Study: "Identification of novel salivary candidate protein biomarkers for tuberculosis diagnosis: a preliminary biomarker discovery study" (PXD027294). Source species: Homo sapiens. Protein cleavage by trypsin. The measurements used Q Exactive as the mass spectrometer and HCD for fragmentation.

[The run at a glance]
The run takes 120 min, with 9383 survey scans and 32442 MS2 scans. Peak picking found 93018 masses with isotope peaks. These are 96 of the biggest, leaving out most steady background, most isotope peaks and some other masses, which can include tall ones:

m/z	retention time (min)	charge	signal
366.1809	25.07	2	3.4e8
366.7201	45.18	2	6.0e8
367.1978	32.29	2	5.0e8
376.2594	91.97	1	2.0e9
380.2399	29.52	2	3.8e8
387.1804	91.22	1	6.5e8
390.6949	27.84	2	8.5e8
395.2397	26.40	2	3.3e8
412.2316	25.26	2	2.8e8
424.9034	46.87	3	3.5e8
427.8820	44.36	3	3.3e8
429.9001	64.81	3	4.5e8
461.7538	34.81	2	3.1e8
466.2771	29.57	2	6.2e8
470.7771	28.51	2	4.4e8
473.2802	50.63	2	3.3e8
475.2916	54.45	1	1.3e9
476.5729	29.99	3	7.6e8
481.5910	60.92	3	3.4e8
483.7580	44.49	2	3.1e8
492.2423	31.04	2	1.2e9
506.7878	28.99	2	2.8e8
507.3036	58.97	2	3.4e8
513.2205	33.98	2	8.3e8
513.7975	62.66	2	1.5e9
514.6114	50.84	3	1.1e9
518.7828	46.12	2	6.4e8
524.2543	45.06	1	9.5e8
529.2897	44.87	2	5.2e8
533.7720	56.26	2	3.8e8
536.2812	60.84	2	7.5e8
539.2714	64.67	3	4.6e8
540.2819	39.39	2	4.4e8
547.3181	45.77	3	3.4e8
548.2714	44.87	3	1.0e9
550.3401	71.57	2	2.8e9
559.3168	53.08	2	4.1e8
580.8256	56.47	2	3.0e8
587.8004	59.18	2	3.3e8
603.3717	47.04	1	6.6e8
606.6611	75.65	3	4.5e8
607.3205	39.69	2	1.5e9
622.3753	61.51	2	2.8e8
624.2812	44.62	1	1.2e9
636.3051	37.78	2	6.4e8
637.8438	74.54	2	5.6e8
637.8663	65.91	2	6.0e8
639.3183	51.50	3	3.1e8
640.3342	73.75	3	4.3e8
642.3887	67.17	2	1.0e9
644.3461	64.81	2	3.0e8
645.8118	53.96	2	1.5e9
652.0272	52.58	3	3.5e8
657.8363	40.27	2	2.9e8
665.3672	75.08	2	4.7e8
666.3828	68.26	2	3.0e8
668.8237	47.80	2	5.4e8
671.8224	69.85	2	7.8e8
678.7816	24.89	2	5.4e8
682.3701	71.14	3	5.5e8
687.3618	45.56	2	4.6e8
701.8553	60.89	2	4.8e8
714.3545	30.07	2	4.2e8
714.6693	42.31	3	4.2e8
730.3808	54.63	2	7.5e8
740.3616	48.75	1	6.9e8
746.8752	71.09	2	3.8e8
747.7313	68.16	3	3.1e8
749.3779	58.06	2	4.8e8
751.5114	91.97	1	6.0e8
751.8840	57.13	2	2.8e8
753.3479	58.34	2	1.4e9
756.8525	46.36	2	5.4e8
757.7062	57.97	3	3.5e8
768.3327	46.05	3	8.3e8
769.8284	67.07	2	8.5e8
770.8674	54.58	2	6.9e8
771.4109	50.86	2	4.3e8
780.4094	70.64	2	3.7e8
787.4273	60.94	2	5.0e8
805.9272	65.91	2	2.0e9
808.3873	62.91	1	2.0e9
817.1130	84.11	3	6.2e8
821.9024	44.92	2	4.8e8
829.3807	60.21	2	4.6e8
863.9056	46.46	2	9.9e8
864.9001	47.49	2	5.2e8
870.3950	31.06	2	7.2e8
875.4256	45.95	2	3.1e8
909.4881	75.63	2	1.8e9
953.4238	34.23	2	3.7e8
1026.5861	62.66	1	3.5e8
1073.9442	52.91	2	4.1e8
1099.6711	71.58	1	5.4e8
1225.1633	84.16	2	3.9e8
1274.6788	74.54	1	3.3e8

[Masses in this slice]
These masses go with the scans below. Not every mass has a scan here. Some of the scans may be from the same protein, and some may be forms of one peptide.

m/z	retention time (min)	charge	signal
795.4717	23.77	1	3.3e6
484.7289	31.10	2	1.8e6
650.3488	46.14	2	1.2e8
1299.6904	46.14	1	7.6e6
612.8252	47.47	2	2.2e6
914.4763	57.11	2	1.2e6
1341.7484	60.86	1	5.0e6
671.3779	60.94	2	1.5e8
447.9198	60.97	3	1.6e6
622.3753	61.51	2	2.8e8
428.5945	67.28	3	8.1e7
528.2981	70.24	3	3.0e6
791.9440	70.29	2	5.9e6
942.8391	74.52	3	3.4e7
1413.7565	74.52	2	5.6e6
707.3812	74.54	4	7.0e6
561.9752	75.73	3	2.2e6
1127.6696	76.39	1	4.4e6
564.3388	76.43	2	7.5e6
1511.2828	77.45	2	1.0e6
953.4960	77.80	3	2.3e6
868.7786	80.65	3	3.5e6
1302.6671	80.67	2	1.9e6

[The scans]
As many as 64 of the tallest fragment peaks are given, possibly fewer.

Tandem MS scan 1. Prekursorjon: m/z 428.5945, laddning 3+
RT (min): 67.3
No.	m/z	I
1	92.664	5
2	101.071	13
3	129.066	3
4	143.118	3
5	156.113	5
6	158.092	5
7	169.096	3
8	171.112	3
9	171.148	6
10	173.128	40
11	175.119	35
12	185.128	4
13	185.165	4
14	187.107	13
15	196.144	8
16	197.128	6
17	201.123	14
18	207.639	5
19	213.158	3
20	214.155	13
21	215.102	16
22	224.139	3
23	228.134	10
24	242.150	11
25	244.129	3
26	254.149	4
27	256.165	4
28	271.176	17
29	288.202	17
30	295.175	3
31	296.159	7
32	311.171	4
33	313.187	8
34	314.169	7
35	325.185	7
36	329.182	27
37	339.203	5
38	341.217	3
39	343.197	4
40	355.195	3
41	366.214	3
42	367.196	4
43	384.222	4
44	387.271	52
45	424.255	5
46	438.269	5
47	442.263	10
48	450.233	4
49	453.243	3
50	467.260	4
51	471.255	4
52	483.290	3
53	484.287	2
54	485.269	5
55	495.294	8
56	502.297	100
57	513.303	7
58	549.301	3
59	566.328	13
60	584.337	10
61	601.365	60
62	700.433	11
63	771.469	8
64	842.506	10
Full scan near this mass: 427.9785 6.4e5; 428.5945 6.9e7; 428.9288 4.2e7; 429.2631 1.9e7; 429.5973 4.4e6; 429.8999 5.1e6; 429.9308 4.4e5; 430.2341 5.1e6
Fragment annotation: 502.297 y4+ | 601.365 y5+ | 387.271 y3+ | 173.128 a2+ | 175.119 y1+ | 329.182 b3+ | 271.176 y2-NH3+ | 288.202 y2+ | 215.102 internal-VD | 201.123 b2+ | 101.071 immonium Q | 566.328 b6-H2O+ | 187.107 internal-VD-CO | 214.155 internal-QI-CO | 242.150 internal-QI | 700.433 y6+ | 584.337 b6+ | 842.506 y8+ | 442.263 b4+ | 228.134 internal-VQ | 313.187 internal-QIA | 495.294 b5-H2O+ | 771.469 y7+ | 314.169 internal-VVD | 513.303 b5+ | 485.269 y4-NH3+ | 424.255 b4-H2O+ | 158.092 y1-NH3+ | 185.165 internal-VI-CO | 384.222 internal-QIAA | 311.171 b3-H2O+ | 185.128 internal-IA | 256.165 internal-IAA | 213.158 internal-VI | 341.217 internal-VQI | 143.118 internal-AV-CO | 171.112 internal-AV | 484.287 y4-H2O+
Peptide call: TVQIAAVVDVIR, probability 99%
From: Prolactin-inducible protein (PIP, P12273)

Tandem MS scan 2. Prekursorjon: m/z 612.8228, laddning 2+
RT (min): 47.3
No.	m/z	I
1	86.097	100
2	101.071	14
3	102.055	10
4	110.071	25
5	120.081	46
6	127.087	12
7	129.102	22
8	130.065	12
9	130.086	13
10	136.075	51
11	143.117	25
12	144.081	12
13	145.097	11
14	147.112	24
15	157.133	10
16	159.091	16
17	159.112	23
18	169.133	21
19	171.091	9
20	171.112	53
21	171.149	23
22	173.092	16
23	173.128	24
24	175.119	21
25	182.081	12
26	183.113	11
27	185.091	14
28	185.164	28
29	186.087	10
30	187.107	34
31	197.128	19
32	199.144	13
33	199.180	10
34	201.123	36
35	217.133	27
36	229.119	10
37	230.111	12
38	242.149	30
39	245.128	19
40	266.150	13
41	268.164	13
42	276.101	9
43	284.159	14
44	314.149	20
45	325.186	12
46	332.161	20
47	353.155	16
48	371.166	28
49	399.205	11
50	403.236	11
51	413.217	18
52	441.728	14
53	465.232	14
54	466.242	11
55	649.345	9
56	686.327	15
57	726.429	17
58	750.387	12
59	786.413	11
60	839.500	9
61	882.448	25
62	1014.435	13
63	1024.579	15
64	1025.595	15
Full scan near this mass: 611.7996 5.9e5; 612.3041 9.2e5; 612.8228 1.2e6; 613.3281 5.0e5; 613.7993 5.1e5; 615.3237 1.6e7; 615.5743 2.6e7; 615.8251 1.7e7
Fragment annotation: 86.097 immonium L/I | 171.112 b2+ | 242.149 b3+ | 371.166 y3+ | 143.117 a2+ | 882.448 y8+ | 110.071 immonium H | 353.155 y3-H2O+ | 686.327 y6+ | 441.728 y8++ | 268.164 internal-PVA | 230.111 internal-GAT | 325.186 b4-H2O+ | 399.205 internal-PVAM | 466.242 y4-H2O+ | 649.345 internal-PVAMLH
Peptide call: LGATPVAMLHTN, probability 70%
From: BPI fold-containing family B member 2 (BPIFB2, Q8N4F0), if the peptide is right

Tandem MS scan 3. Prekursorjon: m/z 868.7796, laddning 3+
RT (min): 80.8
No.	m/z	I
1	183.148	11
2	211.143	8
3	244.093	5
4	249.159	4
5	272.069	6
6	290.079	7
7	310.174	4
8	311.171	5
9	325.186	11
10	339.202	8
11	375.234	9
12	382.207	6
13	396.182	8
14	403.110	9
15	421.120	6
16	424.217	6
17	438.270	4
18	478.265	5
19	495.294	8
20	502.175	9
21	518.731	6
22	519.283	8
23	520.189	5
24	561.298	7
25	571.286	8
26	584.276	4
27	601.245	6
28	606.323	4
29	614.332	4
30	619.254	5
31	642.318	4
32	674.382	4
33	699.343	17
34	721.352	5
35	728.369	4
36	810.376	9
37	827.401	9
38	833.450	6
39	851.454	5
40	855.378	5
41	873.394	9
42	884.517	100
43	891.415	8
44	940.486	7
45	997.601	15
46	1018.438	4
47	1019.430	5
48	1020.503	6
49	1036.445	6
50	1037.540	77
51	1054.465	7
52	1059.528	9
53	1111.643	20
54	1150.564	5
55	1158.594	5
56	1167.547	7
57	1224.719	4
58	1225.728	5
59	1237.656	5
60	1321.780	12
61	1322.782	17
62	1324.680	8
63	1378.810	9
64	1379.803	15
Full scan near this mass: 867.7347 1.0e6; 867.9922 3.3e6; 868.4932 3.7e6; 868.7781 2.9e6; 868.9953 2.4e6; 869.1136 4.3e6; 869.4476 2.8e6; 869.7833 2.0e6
Fragment annotation: 1037.540 y9+ | 699.343 y6+ | 183.148 internal-IP-CO | 827.401 y7+ | 810.376 y7-NH3+ | 403.110 b3-H2O+ | 873.394 b7-H2O+ | 502.175 b4-H2O+ | 571.286 y4+ | 339.202 internal-PLQ | 211.143 internal-IP | 891.415 b7+ | 1324.680 y12+ | 1167.547 b9+ | 940.486 y8+ | 290.079 b2+ | 1054.465 b8+ | 421.120 b3+ | 601.245 b5-H2O+ | 518.731 b8-H2O++ | 424.217 y3+ | 1020.503 y9-NH3+ | 272.069 b2-H2O+ | 1036.445 b8-H2O+ | 520.189 b4+ | 1237.656 y11+ | 619.254 b5+ | 584.276 b9++ | 642.318 y5+ | 310.174 y2+
Peptide call: EC[Carbamidomethyl]MVVK[Carbamyl]TYLISSIPLQGAFNYK, probability 90%
From: Prolactin-inducible protein (PIP, P12273)

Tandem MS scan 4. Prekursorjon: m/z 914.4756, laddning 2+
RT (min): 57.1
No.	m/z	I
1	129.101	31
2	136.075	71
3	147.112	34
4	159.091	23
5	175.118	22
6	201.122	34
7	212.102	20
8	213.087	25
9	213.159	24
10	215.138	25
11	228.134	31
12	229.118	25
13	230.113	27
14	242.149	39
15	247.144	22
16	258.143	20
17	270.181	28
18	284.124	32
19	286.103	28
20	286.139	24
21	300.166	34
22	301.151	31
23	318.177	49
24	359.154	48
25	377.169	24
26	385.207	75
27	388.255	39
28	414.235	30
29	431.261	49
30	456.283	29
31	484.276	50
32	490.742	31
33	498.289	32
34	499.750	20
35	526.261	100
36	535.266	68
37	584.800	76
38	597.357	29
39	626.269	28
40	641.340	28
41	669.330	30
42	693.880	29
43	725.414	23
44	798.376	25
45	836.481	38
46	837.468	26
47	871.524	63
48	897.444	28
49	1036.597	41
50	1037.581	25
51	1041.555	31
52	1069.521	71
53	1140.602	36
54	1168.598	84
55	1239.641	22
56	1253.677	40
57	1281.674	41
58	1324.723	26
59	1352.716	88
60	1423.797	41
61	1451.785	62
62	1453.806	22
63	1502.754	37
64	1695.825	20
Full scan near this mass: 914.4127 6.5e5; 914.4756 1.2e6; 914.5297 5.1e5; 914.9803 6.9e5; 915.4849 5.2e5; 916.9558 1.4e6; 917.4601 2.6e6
Fragment annotation: 526.261 b10-H2O++ | 1352.716 b13+ | 1168.598 b11+ | 584.800 b11++ | 1069.521 b10+ | 535.266 b10++ | 1451.785 b14+ | 359.154 y3-H2O+ | 1281.674 b12+ | 1423.797 a14+ | 1253.677 a12+ | 1140.602 a11+ | 490.742 b9-H2O++ | 669.330 b6+ | 641.340 b12++ | 897.444 b8+ | 1324.723 a13+ | 798.376 b7+ | 377.169 y3+ | 499.750 b9++
Peptide call: SVRPNDEVTAVLAVQTE, probability 99%
From: Prolactin-inducible protein (PIP, P12273)

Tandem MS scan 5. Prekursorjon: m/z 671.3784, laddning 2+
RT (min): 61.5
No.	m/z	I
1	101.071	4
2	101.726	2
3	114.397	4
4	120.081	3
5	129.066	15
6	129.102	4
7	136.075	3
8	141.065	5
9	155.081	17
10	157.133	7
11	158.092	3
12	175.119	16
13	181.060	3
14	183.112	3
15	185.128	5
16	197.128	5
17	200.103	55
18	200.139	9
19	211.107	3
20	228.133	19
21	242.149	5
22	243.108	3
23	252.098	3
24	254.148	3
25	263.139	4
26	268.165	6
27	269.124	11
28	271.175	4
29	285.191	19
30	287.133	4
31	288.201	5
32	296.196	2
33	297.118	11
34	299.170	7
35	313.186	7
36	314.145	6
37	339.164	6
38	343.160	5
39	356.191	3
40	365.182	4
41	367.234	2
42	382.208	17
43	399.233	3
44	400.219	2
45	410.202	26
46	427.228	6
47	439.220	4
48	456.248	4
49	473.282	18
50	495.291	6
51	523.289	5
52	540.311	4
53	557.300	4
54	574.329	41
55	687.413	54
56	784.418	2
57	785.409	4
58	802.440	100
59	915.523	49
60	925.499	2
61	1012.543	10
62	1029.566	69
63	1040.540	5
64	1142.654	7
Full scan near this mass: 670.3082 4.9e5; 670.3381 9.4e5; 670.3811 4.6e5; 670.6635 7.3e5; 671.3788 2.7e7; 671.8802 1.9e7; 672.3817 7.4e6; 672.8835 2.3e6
Fragment annotation: 802.440 y7+ | 1029.566 y9+ | 200.103 b3+ | 687.413 y6+ | 915.523 y8+ | 574.329 y5+ | 410.202 b5-NH3+ | 228.133 internal-LN | 285.191 a4+ | 473.282 y4+ | 175.119 y1+ | 129.066 b2+ | 269.124 internal-TGQ-H2O | 1012.543 y9-NH3+ | 200.139 internal-LN-CO | 157.133 internal-AL-CO | 1142.654 y10+ | 299.170 internal-ALN | 313.186 b4+ | 427.228 b5+ | 288.201 y2+ | 242.149 internal-QL | 343.160 internal-NLD | 185.128 internal-AL | 523.289 b6-NH3+ | 271.175 y2-NH3+ | 287.133 internal-TGQ | 785.409 y7-NH3+ | 540.311 b6+ | 101.071 a2+ | 557.300 y5-NH3+ | 356.191 internal-GALN | 158.092 y1-NH3+ | 399.233 y3-NH3+ | 400.219 internal-ITGQ
Peptide call: AGALNLDITGQLR, probability 99%
From: BPI fold-containing family B member 2 (BPIFB2, Q8N4F0)

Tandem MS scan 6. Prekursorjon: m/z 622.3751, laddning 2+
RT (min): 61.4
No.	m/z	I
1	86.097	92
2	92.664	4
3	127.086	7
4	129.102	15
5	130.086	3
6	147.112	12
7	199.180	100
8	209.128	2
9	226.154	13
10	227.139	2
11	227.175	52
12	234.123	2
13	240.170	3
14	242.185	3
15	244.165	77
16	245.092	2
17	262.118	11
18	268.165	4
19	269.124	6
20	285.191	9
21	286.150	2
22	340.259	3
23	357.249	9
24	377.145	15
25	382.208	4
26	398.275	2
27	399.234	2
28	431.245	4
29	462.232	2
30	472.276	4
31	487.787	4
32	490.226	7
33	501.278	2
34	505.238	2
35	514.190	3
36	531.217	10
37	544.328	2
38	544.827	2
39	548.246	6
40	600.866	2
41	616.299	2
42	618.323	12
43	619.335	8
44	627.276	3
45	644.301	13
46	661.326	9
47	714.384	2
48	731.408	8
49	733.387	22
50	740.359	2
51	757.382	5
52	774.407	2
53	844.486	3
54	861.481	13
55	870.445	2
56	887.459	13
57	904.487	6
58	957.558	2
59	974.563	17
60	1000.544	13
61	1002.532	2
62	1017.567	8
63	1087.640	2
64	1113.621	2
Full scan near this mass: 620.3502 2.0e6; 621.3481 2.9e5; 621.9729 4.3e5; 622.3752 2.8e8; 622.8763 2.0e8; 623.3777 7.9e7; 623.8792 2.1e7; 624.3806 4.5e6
Fragment annotation: -
Peptide call: unidentified

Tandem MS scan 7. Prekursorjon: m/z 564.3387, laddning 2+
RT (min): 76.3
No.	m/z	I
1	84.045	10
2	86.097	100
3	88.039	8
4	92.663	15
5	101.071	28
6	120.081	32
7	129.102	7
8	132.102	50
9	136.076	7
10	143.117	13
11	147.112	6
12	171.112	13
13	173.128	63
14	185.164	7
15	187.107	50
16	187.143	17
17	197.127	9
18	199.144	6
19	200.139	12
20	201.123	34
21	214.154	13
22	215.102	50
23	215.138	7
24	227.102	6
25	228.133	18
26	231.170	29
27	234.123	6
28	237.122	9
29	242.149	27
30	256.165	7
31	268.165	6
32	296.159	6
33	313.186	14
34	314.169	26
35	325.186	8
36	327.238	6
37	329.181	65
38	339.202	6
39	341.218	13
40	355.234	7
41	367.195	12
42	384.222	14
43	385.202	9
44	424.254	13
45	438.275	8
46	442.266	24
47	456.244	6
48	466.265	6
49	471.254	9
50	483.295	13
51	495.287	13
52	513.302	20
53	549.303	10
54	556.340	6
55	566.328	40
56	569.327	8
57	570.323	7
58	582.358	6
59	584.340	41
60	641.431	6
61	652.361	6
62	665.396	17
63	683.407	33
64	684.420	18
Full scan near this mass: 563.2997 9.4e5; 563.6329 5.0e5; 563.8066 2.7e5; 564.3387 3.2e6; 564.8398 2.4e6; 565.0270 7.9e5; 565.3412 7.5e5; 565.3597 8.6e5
Compared with scan 1, the neutral mass is about 156.10 Da lighter. Recurring here: that scan's b2+, b3+, b4+, b5+ and b6+. Shifted by that mass: that scan's y2+ to 132.102 (y1+ here), y3+ to 231.170 (y2+ here).
Fragment annotation: 86.097 immonium L/I | 329.181 b3+ | 173.128 a2+ | 132.102 y1+ | 215.102 internal-VD | 187.107 internal-VD-CO | 584.340 b6+ | 566.328 b6-H2O+ | 201.123 b2+ | 683.407 b7+ | 231.170 y2+ | 101.071 immonium Q | 242.149 internal-QI | 314.169 internal-VVD | 442.266 b4+ | 513.302 b5+ | 228.133 internal-VQ | 665.396 b7-H2O+ | 384.222 internal-QIAA | 313.186 internal-QIA | 495.287 b5-H2O+ | 424.254 b4-H2O+ | 214.154 internal-QI-CO | 341.218 internal-VQI | 171.112 internal-AV | 143.117 internal-AV-CO | 200.139 internal-VQ-CO | 84.045 immonium Q-NH3 | 88.039 immonium D | 355.234 internal-IAAV | 256.165 internal-IAA | 199.144 internal-VV
Peptide call: TVQIAAVVDVI, probability 99%
From: Prolactin-inducible protein (PIP, P12273)

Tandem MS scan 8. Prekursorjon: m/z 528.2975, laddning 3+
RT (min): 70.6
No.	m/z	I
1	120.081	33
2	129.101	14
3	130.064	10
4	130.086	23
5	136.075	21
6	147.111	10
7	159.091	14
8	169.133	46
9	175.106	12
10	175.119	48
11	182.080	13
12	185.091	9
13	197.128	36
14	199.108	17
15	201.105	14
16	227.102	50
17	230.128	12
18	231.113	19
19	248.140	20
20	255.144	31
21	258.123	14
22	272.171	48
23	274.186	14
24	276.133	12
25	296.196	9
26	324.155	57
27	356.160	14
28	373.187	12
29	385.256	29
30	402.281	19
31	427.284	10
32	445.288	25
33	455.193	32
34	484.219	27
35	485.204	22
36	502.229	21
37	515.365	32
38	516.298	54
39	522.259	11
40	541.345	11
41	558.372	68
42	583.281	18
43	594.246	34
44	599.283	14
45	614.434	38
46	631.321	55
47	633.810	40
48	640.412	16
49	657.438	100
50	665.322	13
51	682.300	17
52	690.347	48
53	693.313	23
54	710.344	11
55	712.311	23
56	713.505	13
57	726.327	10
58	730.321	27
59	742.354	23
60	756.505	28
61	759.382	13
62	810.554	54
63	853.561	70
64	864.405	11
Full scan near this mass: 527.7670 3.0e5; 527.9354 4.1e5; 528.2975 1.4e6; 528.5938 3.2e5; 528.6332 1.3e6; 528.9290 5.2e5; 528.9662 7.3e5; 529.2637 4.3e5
Fragment annotation: 657.438 y5+ | 853.561 y7+ | 558.372 y4+ | 324.155 internal-PEP | 175.119 y1+ | 120.081 immonium F | 455.193 internal-PEPM | 756.505 y6+ | 730.321 b6+ | 484.219 b4-H2O+ | 445.288 y3+ | 712.311 b6-H2O+ | 485.204 b4-NH3+ | 502.229 b4+ | 248.140 a2+ | 640.412 y5-NH3+ | 274.186 y2+ | 599.283 b5+ | 356.160 b3-NH3+ | 258.123 b2-H2O+ | 373.187 b3+ | 276.133 b2+ | 541.345 y4-NH3+ | 427.284 y7++ | 296.196 internal-PVV
Peptide call: QFPEPMPVVLK[Carbamyl]VR, probability 90%
From: BPI fold-containing family B member 2 (BPIFB2, Q8N4F0)

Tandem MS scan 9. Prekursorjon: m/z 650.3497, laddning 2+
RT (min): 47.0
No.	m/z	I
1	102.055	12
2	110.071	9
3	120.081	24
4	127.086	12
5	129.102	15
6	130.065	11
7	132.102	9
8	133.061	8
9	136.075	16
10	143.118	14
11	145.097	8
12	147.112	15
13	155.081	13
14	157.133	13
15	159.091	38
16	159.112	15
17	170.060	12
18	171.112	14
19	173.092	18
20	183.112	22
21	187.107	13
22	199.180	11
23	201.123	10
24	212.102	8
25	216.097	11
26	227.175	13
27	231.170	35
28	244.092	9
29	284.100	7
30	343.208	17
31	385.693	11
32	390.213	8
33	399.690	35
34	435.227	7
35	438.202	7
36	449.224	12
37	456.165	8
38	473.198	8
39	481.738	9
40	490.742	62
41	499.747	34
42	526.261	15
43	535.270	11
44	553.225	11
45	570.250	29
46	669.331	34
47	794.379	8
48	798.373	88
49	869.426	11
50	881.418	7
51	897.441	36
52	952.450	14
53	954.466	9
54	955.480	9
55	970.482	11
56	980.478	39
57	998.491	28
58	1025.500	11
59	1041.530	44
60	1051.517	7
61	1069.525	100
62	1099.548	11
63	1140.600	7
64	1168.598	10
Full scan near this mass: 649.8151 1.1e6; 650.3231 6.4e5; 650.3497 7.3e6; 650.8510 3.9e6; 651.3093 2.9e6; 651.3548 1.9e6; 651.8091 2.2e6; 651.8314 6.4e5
Compared with scan 4, the neutral mass is about 528.25 Da lighter. Recurring here: scan 4's b6+, b7+, b8+, b9++, b10+, b10++ and b11+.
Fragment annotation: 1069.525 b10+ | 798.373 b7+ | 490.742 b9-H2O++ | 1041.530 a10+ | 980.478 b9-H2O+ | 897.441 b8+ | 399.690 b7++ | 231.170 y2+ | 499.747 b9++ | 669.331 b6+ | 998.491 b9+ | 183.112 internal-VT-H2O | 173.092 internal-TA | 343.208 b3+ | 159.112 a2+ | 526.261 b10-H2O++ | 143.118 internal-AV-CO | 171.112 internal-AV | 155.081 internal-TA-H2O | 187.107 b2+ | 102.055 immonium E | 449.224 b8++ | 535.270 b10++ | 1168.598 b11+ | 201.123 internal-VT | 132.102 y1+ | 212.102 internal-PN | 145.097 internal-TA-CO | 1051.517 b10-H2O+ | 1140.600 a11+
Peptide call: SVRPNDEVTAVL, probability 99%
From: Prolactin-inducible protein (PIP, P12273)

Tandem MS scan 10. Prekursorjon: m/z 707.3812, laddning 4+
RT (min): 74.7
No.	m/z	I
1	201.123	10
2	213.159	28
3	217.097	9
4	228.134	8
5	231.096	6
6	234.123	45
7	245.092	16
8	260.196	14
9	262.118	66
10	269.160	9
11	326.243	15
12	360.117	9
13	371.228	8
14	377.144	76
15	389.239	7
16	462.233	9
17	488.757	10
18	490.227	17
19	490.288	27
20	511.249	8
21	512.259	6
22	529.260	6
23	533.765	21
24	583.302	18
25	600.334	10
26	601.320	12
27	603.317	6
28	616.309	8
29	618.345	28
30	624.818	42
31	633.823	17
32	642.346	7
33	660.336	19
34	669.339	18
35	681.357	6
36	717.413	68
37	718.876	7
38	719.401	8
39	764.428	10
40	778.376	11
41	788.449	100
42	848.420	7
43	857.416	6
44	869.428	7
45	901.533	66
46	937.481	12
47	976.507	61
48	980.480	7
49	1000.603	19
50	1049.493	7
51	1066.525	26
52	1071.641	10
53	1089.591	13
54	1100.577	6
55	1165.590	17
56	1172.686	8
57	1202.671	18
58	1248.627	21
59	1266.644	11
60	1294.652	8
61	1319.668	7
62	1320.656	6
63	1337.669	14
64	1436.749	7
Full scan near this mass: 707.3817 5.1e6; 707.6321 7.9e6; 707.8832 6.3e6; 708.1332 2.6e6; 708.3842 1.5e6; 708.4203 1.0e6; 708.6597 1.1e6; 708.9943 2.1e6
Fragment annotation: 788.449 y7+ | 377.144 b3+ | 717.413 y6+ | 262.118 b2+ | 901.533 y8+ | 234.123 a2+ | 618.345 y5+ | 213.159 internal-VL | 490.288 y4+ | 1000.603 y9+ | 490.227 b4+ | 245.092 b2-NH3+ | 260.196 y2+ | 601.320 y5-NH3+ | 778.376 b13++ | 1071.641 y10+ | 201.123 internal-VT | 600.334 y5-H2O+ | 360.117 b3-NH3+ | 269.160 internal-PK[Carbamyl] | 462.233 a4+ | 1172.686 y11+ | 371.228 y3-H2O+ | 228.134 internal-VQ | 1294.652 b11-NH3+ | 869.428 b15-H2O++ | 389.239 y3+ | 231.096 internal-TE | 1100.577 b9+
Peptide call: NFDIPK[Carbamyl]SVRPNDEVTAVLAVQTELK, probability 90%
From: Prolactin-inducible protein (PIP, P12273)

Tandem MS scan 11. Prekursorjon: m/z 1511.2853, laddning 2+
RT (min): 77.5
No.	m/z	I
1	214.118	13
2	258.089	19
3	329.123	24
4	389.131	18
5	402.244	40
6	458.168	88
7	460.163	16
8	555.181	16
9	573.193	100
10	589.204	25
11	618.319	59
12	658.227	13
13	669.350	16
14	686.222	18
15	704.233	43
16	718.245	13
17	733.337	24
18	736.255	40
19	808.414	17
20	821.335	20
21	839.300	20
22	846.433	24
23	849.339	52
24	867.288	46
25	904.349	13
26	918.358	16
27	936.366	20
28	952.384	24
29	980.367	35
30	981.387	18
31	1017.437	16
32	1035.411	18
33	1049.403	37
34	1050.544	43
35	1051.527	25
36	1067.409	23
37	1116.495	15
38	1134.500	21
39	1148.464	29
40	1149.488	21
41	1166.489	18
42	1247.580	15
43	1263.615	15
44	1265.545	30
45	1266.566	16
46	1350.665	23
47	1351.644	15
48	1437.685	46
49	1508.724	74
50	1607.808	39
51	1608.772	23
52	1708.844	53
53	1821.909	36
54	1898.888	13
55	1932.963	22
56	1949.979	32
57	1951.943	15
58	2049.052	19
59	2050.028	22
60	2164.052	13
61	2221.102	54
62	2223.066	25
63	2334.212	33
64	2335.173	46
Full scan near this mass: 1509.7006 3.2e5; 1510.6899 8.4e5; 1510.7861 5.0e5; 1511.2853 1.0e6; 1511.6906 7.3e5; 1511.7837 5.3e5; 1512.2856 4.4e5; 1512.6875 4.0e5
Fragment annotation: 1508.724 y14+ | 618.319 y5+ | 2221.102 y21+ | 1708.844 y16+ | 1437.685 y13+ | 402.244 y3+ | 1607.808 y15+ | 1821.909 y17+ | 2334.212 y22+ | 1949.979 y18+ | 846.433 y7+ | 733.337 y6+ | 1350.665 y12+ | 1932.963 y18-NH3+ | 2049.052 y19+ | 669.350 b7-H2O+ | 460.163 internal-DTDQ | 1263.615 y11+ | 2164.052 y20+
Peptide call: LQGTTSVLGDVQLTVASSNVGFIDTDQVR as its M+1 isotope, probability 99%
From: BPI fold-containing family B member 2 (BPIFB2, Q8N4F0)

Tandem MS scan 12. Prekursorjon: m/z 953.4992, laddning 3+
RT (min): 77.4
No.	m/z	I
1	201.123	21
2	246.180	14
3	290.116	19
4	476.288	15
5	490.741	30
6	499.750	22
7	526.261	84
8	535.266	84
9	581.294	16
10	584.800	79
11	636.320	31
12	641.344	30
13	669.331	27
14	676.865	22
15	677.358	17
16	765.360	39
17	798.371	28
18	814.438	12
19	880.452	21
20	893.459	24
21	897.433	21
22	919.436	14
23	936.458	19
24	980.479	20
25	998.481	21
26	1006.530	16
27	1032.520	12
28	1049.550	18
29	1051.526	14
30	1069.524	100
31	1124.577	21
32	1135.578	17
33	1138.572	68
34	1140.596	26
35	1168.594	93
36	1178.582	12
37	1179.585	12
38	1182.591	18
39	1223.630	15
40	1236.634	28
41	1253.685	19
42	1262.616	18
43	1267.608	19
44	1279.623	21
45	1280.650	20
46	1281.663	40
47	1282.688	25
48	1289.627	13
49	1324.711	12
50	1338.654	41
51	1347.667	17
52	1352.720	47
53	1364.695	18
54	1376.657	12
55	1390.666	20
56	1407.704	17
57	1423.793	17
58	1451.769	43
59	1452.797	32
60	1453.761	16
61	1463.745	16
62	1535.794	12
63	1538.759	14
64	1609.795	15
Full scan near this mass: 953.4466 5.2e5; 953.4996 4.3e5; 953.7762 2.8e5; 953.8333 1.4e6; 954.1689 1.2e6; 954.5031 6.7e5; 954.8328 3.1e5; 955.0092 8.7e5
Compared with scan 4, this peptide measures about 1030.54 Da heavier. Shared peaks include that scan's b10+, b10++, b11+, b11++, b12+, b12++, b13+ and b14+. Shifted by that mass: that scan's y3+ to 1407.704 (y11+ here).
Fragment annotation: 1069.524 b10+ | 1168.594 b11+ | 535.266 b10++ | 526.261 b10-H2O++ | 584.800 b11++ | 1352.720 b13+ | 1451.769 b14+ | 1281.663 b12+ | 765.360 y6+ | 636.320 y5+ | 490.741 b9-H2O++ | 641.344 b12++ | 798.371 b7+ | 669.331 b6+ | 1140.596 a11+ | 676.865 b13++ | 499.750 b9++ | 201.123 internal-VT | 998.481 b9+ | 897.433 b8+ | 1279.623 y10+ | 1390.666 y11-NH3+ | 980.479 b9-H2O+ | 1253.685 a12+ | 936.458 y7+ | 1049.550 y8+ | 1262.616 y10-NH3+ | 1407.704 y11+ | 1423.793 a14+ | 1347.667 b24-H2O++ | 581.294 y9-NH3++ | 476.288 y4+ | 919.436 y7-NH3+ | 246.180 y2+ | 1051.526 b10-H2O+ | 1179.585 y9+ iso1 | 1324.711 a13+ | 1178.582 y9+ | 1032.520 y8-NH3+
Peptide call: SVRPNDEVTAVLAVQTELK[Carbamyl]EC[Carbamidomethyl]MVVK, probability 90%
From: Prolactin-inducible protein (PIP, P12273)

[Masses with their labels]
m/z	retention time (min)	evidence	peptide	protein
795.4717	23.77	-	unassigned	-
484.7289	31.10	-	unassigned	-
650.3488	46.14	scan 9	SVRPNDEVTAVL	PIP
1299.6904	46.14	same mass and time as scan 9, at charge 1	SVRPNDEVTAVL	PIP
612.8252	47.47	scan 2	LGATPVAMLHTN (uncertain)	BPIFB2, if the peptide is right
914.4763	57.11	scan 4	SVRPNDEVTAVLAVQTE	PIP
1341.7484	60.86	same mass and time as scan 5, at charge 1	AGALNLDITGQLR	BPIFB2
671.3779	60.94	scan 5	AGALNLDITGQLR	BPIFB2
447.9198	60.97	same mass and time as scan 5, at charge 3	AGALNLDITGQLR	BPIFB2
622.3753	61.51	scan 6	unassigned	-
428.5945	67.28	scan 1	TVQIAAVVDVIR	PIP
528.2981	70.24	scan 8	QFPEPMPVVLK[Carbamyl]VR	BPIFB2
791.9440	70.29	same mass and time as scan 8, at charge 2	QFPEPMPVVLK[Carbamyl]VR	BPIFB2
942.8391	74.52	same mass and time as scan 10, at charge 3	NFDIPK[Carbamyl]SVRPNDEVTAVLAVQTELK	PIP
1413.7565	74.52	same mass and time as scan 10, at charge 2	NFDIPK[Carbamyl]SVRPNDEVTAVLAVQTELK	PIP
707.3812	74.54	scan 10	NFDIPK[Carbamyl]SVRPNDEVTAVLAVQTELK	PIP
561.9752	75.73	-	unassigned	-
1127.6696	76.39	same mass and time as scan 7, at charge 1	TVQIAAVVDVI	PIP
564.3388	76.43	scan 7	TVQIAAVVDVI	PIP
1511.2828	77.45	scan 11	LQGTTSVLGDVQLTVASSNVGFIDTDQVR as its M+1 isotope	BPIFB2
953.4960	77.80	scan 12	SVRPNDEVTAVLAVQTELK[Carbamyl]EC[Carbamidomethyl]MVVK	PIP
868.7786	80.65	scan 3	EC[Carbamidomethyl]MVVK[Carbamyl]TYLISSIPLQGAFNYK	PIP
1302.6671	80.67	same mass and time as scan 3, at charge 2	EC[Carbamidomethyl]MVVK[Carbamyl]TYLISSIPLQGAFNYK	PIP

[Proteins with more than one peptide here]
- Scans 1, 3, 4, 7, 9, 10 and 12: 7 peptides of Prolactin-inducible protein (PIP, P12273). These scans cover residues 39-85 and 107-118 of its 146 residues.
- Scans 5, 8 and 11: 3 peptides of BPI fold-containing family B member 2 (BPIFB2, Q8N4F0). These scans cover residues 274-286, 307-319 and 375-403 of its 458 residues. Scan 2 may belong here too.